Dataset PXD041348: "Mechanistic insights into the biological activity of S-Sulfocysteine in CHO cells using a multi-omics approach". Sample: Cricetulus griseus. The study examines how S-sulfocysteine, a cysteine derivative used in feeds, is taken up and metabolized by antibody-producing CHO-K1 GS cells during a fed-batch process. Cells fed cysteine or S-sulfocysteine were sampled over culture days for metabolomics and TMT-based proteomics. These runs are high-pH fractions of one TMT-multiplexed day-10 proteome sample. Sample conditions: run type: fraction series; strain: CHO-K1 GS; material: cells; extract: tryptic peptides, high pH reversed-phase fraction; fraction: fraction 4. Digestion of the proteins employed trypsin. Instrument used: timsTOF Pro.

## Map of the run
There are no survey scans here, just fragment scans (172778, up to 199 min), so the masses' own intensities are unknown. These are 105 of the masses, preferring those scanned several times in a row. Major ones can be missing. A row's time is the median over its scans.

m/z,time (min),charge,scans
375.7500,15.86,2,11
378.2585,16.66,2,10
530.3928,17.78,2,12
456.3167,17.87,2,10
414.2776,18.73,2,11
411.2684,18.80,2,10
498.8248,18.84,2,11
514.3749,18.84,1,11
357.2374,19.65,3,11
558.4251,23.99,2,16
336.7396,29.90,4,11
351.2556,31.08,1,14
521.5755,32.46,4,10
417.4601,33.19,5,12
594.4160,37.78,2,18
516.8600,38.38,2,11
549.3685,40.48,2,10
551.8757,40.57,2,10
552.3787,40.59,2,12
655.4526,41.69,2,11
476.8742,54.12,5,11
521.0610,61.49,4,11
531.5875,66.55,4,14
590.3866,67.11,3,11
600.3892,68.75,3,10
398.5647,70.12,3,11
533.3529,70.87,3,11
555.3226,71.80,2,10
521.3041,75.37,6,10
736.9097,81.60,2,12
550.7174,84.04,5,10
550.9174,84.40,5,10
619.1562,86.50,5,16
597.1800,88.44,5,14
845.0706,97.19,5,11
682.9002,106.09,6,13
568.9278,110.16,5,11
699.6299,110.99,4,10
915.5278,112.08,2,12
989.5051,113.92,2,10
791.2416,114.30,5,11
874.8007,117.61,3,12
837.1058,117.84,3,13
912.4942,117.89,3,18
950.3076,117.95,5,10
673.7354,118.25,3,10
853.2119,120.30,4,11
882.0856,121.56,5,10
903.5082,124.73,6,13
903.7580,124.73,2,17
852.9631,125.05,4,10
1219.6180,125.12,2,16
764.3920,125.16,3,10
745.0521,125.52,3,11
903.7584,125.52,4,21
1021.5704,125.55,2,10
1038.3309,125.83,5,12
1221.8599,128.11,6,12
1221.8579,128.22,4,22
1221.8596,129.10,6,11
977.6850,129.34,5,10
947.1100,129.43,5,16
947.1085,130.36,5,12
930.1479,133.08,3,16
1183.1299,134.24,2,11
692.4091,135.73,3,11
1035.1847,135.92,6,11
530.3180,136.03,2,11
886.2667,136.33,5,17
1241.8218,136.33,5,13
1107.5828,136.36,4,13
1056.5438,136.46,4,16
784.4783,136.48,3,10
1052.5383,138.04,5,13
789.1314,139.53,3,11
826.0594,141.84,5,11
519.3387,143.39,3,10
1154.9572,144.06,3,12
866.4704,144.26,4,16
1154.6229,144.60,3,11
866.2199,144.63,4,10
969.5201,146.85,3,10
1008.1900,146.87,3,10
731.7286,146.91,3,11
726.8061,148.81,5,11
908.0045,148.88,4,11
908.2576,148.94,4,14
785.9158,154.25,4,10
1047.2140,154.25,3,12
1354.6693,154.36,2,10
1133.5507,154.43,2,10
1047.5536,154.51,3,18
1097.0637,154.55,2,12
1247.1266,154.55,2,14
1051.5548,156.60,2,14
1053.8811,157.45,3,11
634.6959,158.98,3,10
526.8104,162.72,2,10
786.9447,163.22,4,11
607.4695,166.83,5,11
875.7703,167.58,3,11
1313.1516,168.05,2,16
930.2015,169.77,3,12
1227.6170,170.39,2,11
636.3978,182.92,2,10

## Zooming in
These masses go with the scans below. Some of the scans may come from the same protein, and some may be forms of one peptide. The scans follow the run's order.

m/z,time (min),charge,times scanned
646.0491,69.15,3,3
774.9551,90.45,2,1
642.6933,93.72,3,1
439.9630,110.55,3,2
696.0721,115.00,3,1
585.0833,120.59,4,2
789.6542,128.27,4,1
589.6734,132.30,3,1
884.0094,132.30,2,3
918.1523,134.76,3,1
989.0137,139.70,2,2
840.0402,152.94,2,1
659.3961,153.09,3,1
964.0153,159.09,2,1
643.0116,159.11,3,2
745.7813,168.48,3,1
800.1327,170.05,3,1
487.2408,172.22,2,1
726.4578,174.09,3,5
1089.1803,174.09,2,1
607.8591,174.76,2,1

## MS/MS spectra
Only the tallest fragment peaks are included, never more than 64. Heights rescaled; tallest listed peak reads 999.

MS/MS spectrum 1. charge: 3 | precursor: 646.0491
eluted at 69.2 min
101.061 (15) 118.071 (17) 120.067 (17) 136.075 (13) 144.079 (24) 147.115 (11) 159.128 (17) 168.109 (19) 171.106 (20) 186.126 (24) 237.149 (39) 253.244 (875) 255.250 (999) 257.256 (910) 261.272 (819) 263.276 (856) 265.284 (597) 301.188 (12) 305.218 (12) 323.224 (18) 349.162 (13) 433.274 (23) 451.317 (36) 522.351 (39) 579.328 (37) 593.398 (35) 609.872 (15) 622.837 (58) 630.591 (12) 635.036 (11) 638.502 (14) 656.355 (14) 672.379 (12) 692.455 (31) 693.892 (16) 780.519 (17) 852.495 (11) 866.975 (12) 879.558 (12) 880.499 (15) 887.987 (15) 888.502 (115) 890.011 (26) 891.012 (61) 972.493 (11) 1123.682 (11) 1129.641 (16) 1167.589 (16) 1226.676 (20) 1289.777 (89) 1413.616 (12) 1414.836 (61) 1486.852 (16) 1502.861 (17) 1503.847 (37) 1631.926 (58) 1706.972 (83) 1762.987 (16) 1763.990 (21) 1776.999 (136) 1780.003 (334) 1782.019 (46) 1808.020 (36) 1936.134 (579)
Peptide: not identified

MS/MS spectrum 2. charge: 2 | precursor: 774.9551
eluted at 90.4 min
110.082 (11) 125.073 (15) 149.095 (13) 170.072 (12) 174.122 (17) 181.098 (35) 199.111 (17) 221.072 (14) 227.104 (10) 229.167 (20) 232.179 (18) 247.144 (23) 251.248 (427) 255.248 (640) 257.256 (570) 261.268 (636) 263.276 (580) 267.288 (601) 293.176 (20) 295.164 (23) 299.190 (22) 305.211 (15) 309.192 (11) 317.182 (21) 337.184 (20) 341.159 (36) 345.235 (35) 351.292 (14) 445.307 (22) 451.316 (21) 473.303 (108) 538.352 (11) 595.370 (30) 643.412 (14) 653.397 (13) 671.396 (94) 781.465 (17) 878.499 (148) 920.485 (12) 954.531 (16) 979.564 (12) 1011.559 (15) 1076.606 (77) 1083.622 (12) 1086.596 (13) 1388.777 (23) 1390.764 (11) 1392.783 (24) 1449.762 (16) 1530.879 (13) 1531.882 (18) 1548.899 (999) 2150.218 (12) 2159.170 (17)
Peptide: (tmtpro)-PAPTPWGSK(tmtpro) (confidence 90%)
What each peak is: 305.211 cleaved tag, 445.307 a2+, 451.316 y1+, 473.303 b2+, 538.352 y2+, 595.370 y3+, 643.412 a4+, 653.397 b4-H2O+, 671.396 b4+, 781.465 y4+, 878.499 y5+, 954.531 b6+, 979.564 y6+, 1011.559 b7+, 1076.606 y7+, 1548.899 precursor+

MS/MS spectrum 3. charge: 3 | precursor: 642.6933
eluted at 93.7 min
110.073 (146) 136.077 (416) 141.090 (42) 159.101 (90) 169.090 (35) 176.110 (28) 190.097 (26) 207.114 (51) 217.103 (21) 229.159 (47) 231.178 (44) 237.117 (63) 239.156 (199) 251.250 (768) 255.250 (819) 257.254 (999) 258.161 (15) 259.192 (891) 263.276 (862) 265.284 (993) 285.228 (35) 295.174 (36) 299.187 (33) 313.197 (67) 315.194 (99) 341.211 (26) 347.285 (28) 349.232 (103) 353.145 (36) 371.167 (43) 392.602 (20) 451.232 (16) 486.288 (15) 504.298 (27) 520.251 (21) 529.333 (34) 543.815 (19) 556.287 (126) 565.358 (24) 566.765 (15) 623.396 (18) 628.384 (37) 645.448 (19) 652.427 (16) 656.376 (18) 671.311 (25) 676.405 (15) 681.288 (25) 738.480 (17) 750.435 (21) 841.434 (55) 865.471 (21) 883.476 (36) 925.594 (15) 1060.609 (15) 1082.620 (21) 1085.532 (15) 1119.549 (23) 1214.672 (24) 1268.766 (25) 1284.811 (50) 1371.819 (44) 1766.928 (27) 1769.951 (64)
Peptide: (tmtpro)-K(tmtpro)ANYAVDAYFR (confidence 90%)
What each peak is: 136.077 imm Y, 556.287 y4+, 628.384 b6++, 671.311 y5+, 841.434 y7+

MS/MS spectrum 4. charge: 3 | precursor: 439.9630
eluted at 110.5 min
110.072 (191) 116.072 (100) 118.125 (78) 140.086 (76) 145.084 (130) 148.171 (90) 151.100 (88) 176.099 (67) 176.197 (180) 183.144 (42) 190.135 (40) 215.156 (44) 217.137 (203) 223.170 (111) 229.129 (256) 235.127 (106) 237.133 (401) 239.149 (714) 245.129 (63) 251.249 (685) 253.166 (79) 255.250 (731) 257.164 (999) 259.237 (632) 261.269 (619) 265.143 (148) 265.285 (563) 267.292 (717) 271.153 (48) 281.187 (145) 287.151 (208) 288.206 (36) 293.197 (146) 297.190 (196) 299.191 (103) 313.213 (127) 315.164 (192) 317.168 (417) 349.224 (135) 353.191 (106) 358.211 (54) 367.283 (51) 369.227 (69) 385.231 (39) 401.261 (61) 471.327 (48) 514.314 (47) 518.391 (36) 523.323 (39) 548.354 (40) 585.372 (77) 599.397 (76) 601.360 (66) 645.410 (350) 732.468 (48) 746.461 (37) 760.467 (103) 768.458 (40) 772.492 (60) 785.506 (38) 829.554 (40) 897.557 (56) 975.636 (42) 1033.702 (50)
Peptide: (tmtpro)-VLRPFLLR (confidence 90%)
What each peak is: 288.206 y2+, 401.261 y6++, 548.354 y4+, 645.410 y5+, 897.557 y7-NH3+

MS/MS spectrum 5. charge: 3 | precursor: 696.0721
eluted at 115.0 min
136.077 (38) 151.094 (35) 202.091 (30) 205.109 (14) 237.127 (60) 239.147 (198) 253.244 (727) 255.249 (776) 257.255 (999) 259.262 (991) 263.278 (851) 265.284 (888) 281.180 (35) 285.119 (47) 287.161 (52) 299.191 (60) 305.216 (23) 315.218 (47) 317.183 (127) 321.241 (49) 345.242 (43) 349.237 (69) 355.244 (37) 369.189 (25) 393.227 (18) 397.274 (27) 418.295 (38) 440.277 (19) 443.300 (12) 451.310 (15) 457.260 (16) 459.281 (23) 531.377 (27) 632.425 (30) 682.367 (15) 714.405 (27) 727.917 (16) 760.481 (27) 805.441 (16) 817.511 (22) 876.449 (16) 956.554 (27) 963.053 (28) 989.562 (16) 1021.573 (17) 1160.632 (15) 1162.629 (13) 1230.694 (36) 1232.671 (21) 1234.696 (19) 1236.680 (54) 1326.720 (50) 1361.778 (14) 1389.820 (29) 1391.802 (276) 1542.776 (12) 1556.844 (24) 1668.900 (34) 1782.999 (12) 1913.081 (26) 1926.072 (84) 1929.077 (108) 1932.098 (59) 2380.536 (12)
Peptide: (tmtpro)-LLTQGFTNWNK(tmtpro)R (confidence 90%)
What each peak is: 418.295 b1+, 531.377 b2+, 632.425 b3+, 760.481 b4+, 817.511 b5+, 956.554 b11++, 1021.573 y5+, 1162.629 b8-NH3+, 1326.720 y8+, 1668.900 y11+

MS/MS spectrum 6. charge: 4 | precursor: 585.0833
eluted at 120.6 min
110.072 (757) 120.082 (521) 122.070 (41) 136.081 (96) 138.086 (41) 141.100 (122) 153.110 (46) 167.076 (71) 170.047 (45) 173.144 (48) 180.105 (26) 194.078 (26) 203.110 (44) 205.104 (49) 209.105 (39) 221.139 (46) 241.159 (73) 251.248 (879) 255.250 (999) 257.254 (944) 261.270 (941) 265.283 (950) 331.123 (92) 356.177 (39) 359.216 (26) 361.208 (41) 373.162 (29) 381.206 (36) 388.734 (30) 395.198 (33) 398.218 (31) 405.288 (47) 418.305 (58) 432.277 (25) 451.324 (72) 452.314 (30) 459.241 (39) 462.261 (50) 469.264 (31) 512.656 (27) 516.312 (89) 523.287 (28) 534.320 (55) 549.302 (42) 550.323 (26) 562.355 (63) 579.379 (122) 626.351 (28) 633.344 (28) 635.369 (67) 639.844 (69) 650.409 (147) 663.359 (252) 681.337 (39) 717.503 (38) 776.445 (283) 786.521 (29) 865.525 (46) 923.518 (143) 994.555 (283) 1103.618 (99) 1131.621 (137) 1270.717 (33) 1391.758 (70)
Peptide: (tmtpro)-QTELFAHFIQPAAQK(tmtpro) (confidence 99%)
What each peak is: 110.072 imm H, 120.082 imm F, 398.218 internal-HFI, 451.324 y1+, 516.312 b2-H2O+, 534.320 b2+, 562.355 y2-NH3+, 579.379 y2+, 635.369 a3+, 639.844 b8++, 650.409 y3+, 663.359 b3+, 776.445 b4+, 923.518 b5+, 994.555 b6+, 1103.618 a7+, 1131.621 b7+, 1391.758 b9+

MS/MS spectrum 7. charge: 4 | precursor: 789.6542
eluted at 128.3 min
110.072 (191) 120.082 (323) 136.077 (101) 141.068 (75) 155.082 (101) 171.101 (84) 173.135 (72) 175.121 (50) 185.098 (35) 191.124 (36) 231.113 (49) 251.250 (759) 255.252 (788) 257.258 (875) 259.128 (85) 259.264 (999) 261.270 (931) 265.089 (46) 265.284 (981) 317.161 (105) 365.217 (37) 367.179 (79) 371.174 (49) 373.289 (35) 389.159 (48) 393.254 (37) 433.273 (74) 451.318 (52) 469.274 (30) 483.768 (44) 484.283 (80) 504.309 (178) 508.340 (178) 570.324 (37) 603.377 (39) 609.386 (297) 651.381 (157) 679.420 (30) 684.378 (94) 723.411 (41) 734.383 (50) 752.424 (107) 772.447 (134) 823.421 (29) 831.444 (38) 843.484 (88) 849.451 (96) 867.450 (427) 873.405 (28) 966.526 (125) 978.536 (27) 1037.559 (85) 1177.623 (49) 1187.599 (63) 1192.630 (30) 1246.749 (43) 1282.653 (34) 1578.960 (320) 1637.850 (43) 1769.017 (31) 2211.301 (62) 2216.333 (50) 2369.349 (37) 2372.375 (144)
Peptide: (tmtpro)-GAHNGQGLGNAFLSHISAC(cam)DGIFHLTR as its M+1 isotope (confidence 25%) / anything else (confidence 75%)
What each peak is: 110.072 imm H, 120.082 imm F, 175.121 y1+, 433.273 b2+, 570.324 b3+, 684.378 b4+, 843.484 y7+, 1192.630 b10-H2O+

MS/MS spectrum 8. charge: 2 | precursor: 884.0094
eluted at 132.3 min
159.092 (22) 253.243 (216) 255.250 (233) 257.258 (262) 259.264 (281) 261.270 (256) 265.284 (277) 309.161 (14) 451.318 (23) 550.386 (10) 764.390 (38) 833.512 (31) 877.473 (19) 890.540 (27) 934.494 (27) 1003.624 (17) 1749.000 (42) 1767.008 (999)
Peptide: (tmtpro)-ALC(cam)DLGPWVK(tmtpro) (confidence 90%)
What each peak is: 159.092 imm W, 451.318 y1+, 550.386 y2+, 764.390 b4+, 833.512 y4+, 877.473 b5+, 890.540 y5+, 934.494 b6+, 1003.624 y6+, 1767.008 precursor+

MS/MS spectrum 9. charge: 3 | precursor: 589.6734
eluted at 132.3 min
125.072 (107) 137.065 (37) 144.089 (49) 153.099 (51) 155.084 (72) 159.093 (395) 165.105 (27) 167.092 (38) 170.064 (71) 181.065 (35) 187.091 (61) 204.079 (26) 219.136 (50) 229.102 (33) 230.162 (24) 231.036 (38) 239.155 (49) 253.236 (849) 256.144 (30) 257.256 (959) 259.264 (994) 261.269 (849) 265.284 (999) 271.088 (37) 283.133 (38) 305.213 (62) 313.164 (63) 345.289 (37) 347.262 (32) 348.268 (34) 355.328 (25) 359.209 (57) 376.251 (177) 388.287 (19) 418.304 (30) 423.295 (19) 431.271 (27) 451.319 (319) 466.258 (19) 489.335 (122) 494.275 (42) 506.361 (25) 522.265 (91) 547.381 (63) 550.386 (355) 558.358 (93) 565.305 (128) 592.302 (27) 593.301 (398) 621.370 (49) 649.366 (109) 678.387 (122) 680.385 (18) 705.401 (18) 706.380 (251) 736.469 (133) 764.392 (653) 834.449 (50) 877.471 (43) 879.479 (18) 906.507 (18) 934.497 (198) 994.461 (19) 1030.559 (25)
The same neutral mass as scan 8, in a different charge state and at about the same time. The peaks in common include scan 8's b4+, b5+, b6+, y1+ and y2+.
Peptide: (tmtpro)-ALC(cam)DLGPWVK(tmtpro) (confidence 99%)
What each peak is: 159.093 imm W, 305.213 cleaved tag, 376.251 b1+, 451.319 y1+, 489.335 b2+, 550.386 y2+, 621.370 a3+, 649.366 b3+, 736.469 y3+, 764.392 b4+, 877.471 b5+, 906.507 a6+, 934.497 b6+

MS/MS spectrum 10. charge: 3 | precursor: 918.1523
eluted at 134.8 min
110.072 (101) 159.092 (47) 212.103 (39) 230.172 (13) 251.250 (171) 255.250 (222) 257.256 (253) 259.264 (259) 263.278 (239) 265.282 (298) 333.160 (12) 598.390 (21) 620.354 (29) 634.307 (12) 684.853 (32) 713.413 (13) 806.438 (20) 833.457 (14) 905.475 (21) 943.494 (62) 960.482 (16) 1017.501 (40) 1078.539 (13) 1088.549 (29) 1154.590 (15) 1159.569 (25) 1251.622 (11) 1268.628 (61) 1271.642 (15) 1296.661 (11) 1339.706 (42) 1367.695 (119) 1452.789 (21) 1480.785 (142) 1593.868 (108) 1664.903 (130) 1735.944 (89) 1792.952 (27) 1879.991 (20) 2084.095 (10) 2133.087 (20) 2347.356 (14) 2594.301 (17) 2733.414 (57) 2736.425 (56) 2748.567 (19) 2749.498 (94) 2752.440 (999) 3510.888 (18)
Peptide: (tmtpro)-SLDWHPNNVLLAAGSC(cam)DFK(tmtpro) (confidence 99%)
What each peak is: 110.072 imm H, 159.092 imm W, 598.390 y2+, 620.354 b3+, 684.853 y10-NH3++, 713.413 y3+, 806.438 b4+, 905.475 y14++, 943.494 b5+, 960.482 y5+, 1017.501 y6+, 1088.549 y7+, 1154.590 b7+, 1159.569 y8+, 1251.622 b8-NH3+, 1268.628 b8+, 1339.706 a9+, 1367.695 b9+, 1452.789 a10+, 1480.785 b10+, 1593.868 b11+, 1664.903 b12+, 1735.944 b13+, 1792.952 b14+, 1879.991 b15+, 2133.087 y16+, 2752.440 precursor+

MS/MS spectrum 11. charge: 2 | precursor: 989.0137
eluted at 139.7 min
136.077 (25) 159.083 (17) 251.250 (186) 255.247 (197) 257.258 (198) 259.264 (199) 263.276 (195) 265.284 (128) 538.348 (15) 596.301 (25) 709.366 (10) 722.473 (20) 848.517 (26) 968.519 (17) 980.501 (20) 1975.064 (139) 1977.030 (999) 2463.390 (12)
Peptide: (tmtpro)-MC(cam)LWNMDAISK(tmtpro) (confidence 90%)
What each peak is: 538.348 y2+, 709.366 b3+, 722.473 y4+, 980.501 precursor-NH3++, 1977.030 precursor+

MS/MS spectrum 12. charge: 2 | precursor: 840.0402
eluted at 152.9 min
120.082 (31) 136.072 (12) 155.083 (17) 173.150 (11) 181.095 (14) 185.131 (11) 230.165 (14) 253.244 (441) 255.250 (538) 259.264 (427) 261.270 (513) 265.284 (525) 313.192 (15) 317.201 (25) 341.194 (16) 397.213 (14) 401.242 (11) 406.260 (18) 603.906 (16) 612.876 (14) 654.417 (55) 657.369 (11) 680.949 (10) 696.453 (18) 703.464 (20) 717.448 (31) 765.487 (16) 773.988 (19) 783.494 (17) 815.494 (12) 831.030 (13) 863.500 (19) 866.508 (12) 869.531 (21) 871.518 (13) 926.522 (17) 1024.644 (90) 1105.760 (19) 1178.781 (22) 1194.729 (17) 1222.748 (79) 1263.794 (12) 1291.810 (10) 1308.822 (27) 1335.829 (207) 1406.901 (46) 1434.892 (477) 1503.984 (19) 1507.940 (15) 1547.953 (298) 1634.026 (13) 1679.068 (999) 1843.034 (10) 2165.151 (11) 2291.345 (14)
Peptide: (tmtpro)-TWK(tmtpro)PTLVIL (confidence 95%)
What each peak is: 406.260 b1+, 765.487 b8-H2O++, 831.030 precursor-H2O++, 1024.644 b3+, 1222.748 b5+, 1335.829 b6+, 1406.901 a7+, 1434.892 b7+, 1547.953 b8+, 1679.068 precursor+

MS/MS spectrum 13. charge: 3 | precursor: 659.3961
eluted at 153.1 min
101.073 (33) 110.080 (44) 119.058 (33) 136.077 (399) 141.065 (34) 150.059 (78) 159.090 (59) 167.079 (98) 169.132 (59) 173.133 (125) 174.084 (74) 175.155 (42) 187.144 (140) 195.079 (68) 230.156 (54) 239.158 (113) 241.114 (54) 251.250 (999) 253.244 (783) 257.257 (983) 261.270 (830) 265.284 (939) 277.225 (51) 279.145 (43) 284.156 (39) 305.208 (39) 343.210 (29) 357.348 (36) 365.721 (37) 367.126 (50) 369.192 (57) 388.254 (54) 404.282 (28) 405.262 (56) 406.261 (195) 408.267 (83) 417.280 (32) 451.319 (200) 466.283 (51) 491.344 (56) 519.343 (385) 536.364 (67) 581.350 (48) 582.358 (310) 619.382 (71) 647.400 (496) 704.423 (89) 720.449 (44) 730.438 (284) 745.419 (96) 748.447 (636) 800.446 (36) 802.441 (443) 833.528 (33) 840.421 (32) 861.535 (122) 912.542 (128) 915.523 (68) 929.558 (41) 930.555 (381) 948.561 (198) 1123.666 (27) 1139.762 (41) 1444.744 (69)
Peptide: (tmtpro)-TLQTISLLGYMK(tmtpro) (confidence 99%)
What each peak is: 136.077 imm Y, 406.261 b1+, 451.319 y1+, 491.344 a2+, 519.343 b2+, 582.358 y2+, 647.400 b3+, 720.449 a4+, 730.438 b4-H2O+, 745.419 y3+, 748.447 b4+, 802.441 y4+, 861.535 b5+, 915.523 y5+, 930.555 b6-H2O+, 948.561 b6+

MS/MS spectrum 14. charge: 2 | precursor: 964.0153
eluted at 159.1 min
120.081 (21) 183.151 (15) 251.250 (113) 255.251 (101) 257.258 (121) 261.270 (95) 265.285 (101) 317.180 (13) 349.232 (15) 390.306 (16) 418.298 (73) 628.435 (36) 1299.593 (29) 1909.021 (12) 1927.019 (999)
Peptide: (tmtpro)-LPLPYGFSAMQGWR (confidence 60%) / anything else (confidence 40%)
What each peak is: 120.081 imm F, 390.306 a1+, 418.298 b1+, 628.435 b3+, 1299.593 y11+, 1927.019 precursor+

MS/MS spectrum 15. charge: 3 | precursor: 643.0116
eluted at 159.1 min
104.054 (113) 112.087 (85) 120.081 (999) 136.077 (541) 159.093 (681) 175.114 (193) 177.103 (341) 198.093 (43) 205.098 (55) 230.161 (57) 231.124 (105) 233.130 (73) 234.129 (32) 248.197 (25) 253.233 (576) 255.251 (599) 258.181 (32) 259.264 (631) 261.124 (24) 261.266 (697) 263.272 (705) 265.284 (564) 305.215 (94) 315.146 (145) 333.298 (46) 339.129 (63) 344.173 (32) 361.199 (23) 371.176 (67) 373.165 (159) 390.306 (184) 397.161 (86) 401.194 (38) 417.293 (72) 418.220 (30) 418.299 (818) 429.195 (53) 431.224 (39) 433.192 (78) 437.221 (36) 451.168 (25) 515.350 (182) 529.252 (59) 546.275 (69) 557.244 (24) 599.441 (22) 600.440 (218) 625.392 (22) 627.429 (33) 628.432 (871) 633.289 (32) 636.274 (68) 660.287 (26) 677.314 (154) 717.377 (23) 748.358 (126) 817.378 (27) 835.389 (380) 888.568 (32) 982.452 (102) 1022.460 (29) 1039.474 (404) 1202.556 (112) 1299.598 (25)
Peptide: (tmtpro)-LPLPYGFSAMQGWR (confidence 99%)
What each peak is: 104.054 imm M, 112.087 imm R-NH3, 120.081 imm F, 136.077 imm Y, 159.093 imm W, 177.103 internal-GF-CO, 205.098 internal-GF, 233.130 internal-PY-CO, 261.124 internal-PY, 305.215 cleaved tag, 344.173 y2-NH3+, 361.199 y2+, 390.306 a1+, 401.194 y3-NH3+, 418.220 y3+, 418.299 b1+, 515.350 b2+, 529.252 y4-NH3+, 546.275 y4+, 600.440 a3+, 628.432 b3+, 660.287 y5-NH3+, 677.314 y5+, 748.358 y6+, 817.378 y7-H2O+, 835.389 y7+, 888.568 b5+, 982.452 y8+, 1022.460 y9-NH3+, 1039.474 y9+, 1202.556 y10+, 1299.598 y11+

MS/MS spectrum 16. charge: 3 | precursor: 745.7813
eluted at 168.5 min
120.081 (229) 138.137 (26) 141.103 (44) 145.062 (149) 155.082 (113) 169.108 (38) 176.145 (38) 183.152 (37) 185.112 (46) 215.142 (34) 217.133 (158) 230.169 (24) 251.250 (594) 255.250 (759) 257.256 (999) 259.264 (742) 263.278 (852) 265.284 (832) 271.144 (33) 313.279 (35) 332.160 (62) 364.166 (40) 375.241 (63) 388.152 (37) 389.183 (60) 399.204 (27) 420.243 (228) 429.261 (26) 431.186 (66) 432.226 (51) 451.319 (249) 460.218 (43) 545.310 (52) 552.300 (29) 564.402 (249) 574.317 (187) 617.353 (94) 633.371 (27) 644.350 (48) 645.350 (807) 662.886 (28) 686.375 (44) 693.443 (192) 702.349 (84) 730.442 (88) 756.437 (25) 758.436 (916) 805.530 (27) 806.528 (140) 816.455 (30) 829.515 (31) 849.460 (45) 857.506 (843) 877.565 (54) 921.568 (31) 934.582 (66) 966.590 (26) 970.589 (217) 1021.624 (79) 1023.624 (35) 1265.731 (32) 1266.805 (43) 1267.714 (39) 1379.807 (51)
Peptide: (tmtpro)-DPGALVIPFSGALELK(tmtpro) (confidence 99%)
What each peak is: 120.081 imm F, 145.062 internal-SG, 155.082 internal-PG, 332.160 internal-PFS, 389.183 internal-PFSG, 420.243 b1+, 451.319 y1+, 460.218 internal-PFSGA, 564.402 y2+, 574.317 b3+, 617.353 a4+, 633.371 y9++, 645.350 b4+, 693.443 y3+, 730.442 y11-H2O++, 758.436 b5+, 806.528 y4+, 857.506 b6+, 877.565 y5+, 934.582 y6+, 970.589 b7+, 1021.624 y7+, 1265.731 y9+

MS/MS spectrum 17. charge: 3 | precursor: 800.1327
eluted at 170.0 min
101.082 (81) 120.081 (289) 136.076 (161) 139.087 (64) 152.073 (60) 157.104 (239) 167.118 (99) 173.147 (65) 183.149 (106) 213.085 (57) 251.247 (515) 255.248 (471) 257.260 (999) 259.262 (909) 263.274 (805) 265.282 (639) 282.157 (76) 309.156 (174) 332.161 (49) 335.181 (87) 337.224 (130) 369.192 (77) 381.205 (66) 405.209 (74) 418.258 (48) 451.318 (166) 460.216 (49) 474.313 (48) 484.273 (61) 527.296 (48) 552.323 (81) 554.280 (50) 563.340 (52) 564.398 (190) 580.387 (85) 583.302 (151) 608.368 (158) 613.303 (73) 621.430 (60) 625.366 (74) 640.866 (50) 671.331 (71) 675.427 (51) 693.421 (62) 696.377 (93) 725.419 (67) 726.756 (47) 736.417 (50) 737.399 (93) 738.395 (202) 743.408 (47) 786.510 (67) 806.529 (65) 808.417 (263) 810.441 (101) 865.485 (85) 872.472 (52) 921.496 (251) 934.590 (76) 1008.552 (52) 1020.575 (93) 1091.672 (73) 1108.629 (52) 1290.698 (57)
Against scan 16, this peptide measures about 163.05 Da heavier. Recurring here: scan 16's y1+, y2+, y4+ and y6+. Shifted by that mass: that scan's b1+ to 583.302 (b2+ here), b4+ to 808.417 (b5+ here), b5+ to 921.496 (b6+ here), b6+ to 1020.575 (b7+ here).
Peptide: (tmtpro)-YDPGALVIPFSGALELK(tmtpro) (confidence 99%)
What each peak is: 120.081 imm F, 136.076 imm Y, 451.318 y1+, 564.398 y2+, 583.302 b2+, 675.427 y3-H2O+, 806.529 y4+, 808.417 b5+, 921.496 b6+, 934.590 y6+, 1020.575 b7+

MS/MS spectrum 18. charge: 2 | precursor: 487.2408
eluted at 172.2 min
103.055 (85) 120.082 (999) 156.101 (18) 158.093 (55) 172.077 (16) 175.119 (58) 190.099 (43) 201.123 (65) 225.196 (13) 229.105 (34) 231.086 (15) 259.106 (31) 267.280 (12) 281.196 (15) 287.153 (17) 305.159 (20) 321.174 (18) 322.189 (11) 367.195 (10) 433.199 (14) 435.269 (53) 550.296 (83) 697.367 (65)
Peptide: (ac)-SFFDLFR (confidence 99%)
What each peak is: 120.082 imm F, 158.093 y1-NH3+, 175.119 y1+, 259.106 b2-H2O+, 305.159 y2-NH3+, 322.189 y2+, 435.269 y3+, 550.296 y4+, 697.367 y5+

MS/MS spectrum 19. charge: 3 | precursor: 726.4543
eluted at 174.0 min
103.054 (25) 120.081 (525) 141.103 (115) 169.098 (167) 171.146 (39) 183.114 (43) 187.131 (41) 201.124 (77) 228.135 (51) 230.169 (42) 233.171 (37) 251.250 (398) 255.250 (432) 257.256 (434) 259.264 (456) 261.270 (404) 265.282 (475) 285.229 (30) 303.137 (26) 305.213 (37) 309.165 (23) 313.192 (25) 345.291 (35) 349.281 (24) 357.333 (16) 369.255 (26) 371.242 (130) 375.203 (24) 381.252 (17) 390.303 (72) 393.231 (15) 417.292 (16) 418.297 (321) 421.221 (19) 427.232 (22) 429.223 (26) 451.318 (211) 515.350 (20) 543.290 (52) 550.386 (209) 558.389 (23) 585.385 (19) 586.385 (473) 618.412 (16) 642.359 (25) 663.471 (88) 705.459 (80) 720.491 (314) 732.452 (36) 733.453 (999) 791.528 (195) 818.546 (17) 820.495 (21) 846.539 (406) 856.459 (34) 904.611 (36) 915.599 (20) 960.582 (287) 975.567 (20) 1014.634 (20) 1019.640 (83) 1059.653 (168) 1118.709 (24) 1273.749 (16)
Peptide: (tmtpro)-IPAFLNVVDIAGLVK(tmtpro) (confidence 99%)
What each peak is: 120.081 imm F, 141.103 internal-PA-CO, 169.098 internal-PA, 228.135 internal-LN, 305.213 cleaved tag, 375.203 internal-FLN, 390.303 a1+, 418.297 b1+, 451.318 y1+, 515.350 b2+, 543.290 internal-PAFLN, 550.386 y2+, 558.389 a3+, 586.385 b3+, 642.359 internal-PAFLNV, 663.471 y3+, 705.459 a4+, 720.491 y4+, 733.453 b4+, 791.528 y5+, 818.546 a5+, 846.539 b5+, 904.611 y6+, 960.582 b6+, 1019.640 y7+, 1059.653 b7+, 1118.709 y8+, 1273.749 b9+

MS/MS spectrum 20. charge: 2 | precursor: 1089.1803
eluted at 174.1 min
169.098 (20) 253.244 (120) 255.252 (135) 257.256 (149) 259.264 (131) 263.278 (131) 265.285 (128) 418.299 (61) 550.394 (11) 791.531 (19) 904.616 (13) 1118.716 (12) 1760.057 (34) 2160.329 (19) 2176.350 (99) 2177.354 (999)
Same neutral mass as scan 19, in a different charge state and at about the same time. Recurring here: scan 19's b1+, y2+, y5+, y6+ and y8+.
Peptide: (tmtpro)-IPAFLNVVDIAGLVK(tmtpro) (confidence 90%)
What each peak is: 418.299 b1+, 550.394 y2+, 791.531 y5+, 904.616 y6+, 1118.716 y8+, 1760.057 y14+, 2177.354 precursor+

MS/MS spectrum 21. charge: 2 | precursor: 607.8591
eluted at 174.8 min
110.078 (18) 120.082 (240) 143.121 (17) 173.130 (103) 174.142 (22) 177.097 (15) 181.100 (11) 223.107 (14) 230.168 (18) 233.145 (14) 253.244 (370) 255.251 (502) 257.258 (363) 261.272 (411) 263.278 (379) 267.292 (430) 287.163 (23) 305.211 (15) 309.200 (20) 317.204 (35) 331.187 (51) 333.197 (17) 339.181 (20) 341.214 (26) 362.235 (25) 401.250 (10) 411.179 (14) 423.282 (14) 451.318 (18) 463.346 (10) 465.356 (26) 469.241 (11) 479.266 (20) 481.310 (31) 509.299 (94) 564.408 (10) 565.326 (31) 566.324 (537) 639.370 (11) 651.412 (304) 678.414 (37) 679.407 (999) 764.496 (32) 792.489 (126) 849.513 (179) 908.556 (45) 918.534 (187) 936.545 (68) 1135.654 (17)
Peptide: (tmtpro)-GFGLLGSIF (confidence 99%)
What each peak is: 120.082 imm F, 305.211 cleaved tag, 362.235 b1+, 481.310 a2+, 509.299 b2+, 566.324 b3+, 651.412 a4+, 679.407 b4+, 764.496 a5+, 792.489 b5+, 849.513 b6+, 908.556 a7+, 918.534 b7-H2O+, 936.545 b7+

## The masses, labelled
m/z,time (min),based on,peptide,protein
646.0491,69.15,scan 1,no label,-
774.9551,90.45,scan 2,(tmtpro)-PAPTPWGSK(tmtpro),Actin-related protein 2/3 complex subunit 1B (A0A061I6N9)
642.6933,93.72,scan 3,(tmtpro)-K(tmtpro)ANYAVDAYFR,Smarca5
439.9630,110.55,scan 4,(tmtpro)-VLRPFLLR,Smarca5
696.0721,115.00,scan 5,(tmtpro)-LLTQGFTNWNK(tmtpro)R,Smarca5
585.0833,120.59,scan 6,(tmtpro)-QTELFAHFIQPAAQK(tmtpro),Smarca5
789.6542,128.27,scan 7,(tmtpro)-GAHNGQGLGNAFLSHISAC(cam)DGIFHLTR as its M+1 isotope (only a guess),"Ola1, if the peptide is right"
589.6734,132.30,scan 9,(tmtpro)-ALC(cam)DLGPWVK(tmtpro),Vkorc1l1
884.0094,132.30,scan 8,(tmtpro)-ALC(cam)DLGPWVK(tmtpro),Vkorc1l1
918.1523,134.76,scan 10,(tmtpro)-SLDWHPNNVLLAAGSC(cam)DFK(tmtpro),Actin-related protein 2/3 complex subunit 1B (A0A061I6N9)
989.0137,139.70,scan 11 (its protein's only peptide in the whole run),(tmtpro)-MC(cam)LWNMDAISK(tmtpro),Cdc37l1 (rests on one peptide)
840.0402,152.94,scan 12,(tmtpro)-TWK(tmtpro)PTLVIL,Actin-related protein 2/3 complex subunit 1B (A0A061I6N9)
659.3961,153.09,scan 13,(tmtpro)-TLQTISLLGYMK(tmtpro),Smarca5
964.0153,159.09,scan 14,(tmtpro)-LPLPYGFSAMQGWR (uncertain),"Ppm1g, if the peptide is right"
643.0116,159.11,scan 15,(tmtpro)-LPLPYGFSAMQGWR,Ppm1g
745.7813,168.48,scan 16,(tmtpro)-DPGALVIPFSGALELK(tmtpro),Ola1
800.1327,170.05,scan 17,(tmtpro)-YDPGALVIPFSGALELK(tmtpro),Ola1
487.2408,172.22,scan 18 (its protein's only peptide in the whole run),(ac)-SFFDLFR,Hax1 (rests on one peptide)
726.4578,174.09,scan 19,(tmtpro)-IPAFLNVVDIAGLVK(tmtpro),Ola1
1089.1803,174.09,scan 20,(tmtpro)-IPAFLNVVDIAGLVK(tmtpro),Ola1
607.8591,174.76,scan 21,(tmtpro)-GFGLLGSIF,Vkorc1l1

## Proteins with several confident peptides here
- Scans 2, 10 and 12: 3 peptides of Actin-related protein 2/3 complex subunit 1B (H671_4g11473, A0A061I6N9). These scans cover residues 65-83, 331-339 and 426-434 of its 618 residues.
- Scans 3, 4, 5, 6 and 13: 5 peptides of SWI/SNF-related matrix-associated actin-dependent regulator of chromatin subfamily A member 5 isoform X2 (Smarca5, A0A9J7JHL2). These scans cover residues 106-120, 220-231, 395-402, 747-757 and 845-856 of its 1060 residues.
- Scans 8, 9 and 21: 2 peptides of vitamin-K-epoxide reductase (warfarin-sensitive) (Vkorc1l1, A0A9J7JH08). These scans cover residues 48-57 and 69-77 of its 176 residues.
- Scans 16, 17, 19 and 20: 3 peptides of Obg-like ATPase 1 (Ola1, A0A8C2LGT8). These scans cover residues 84-98 and 254-270 of its 396 residues. Scan 7 may belong here too.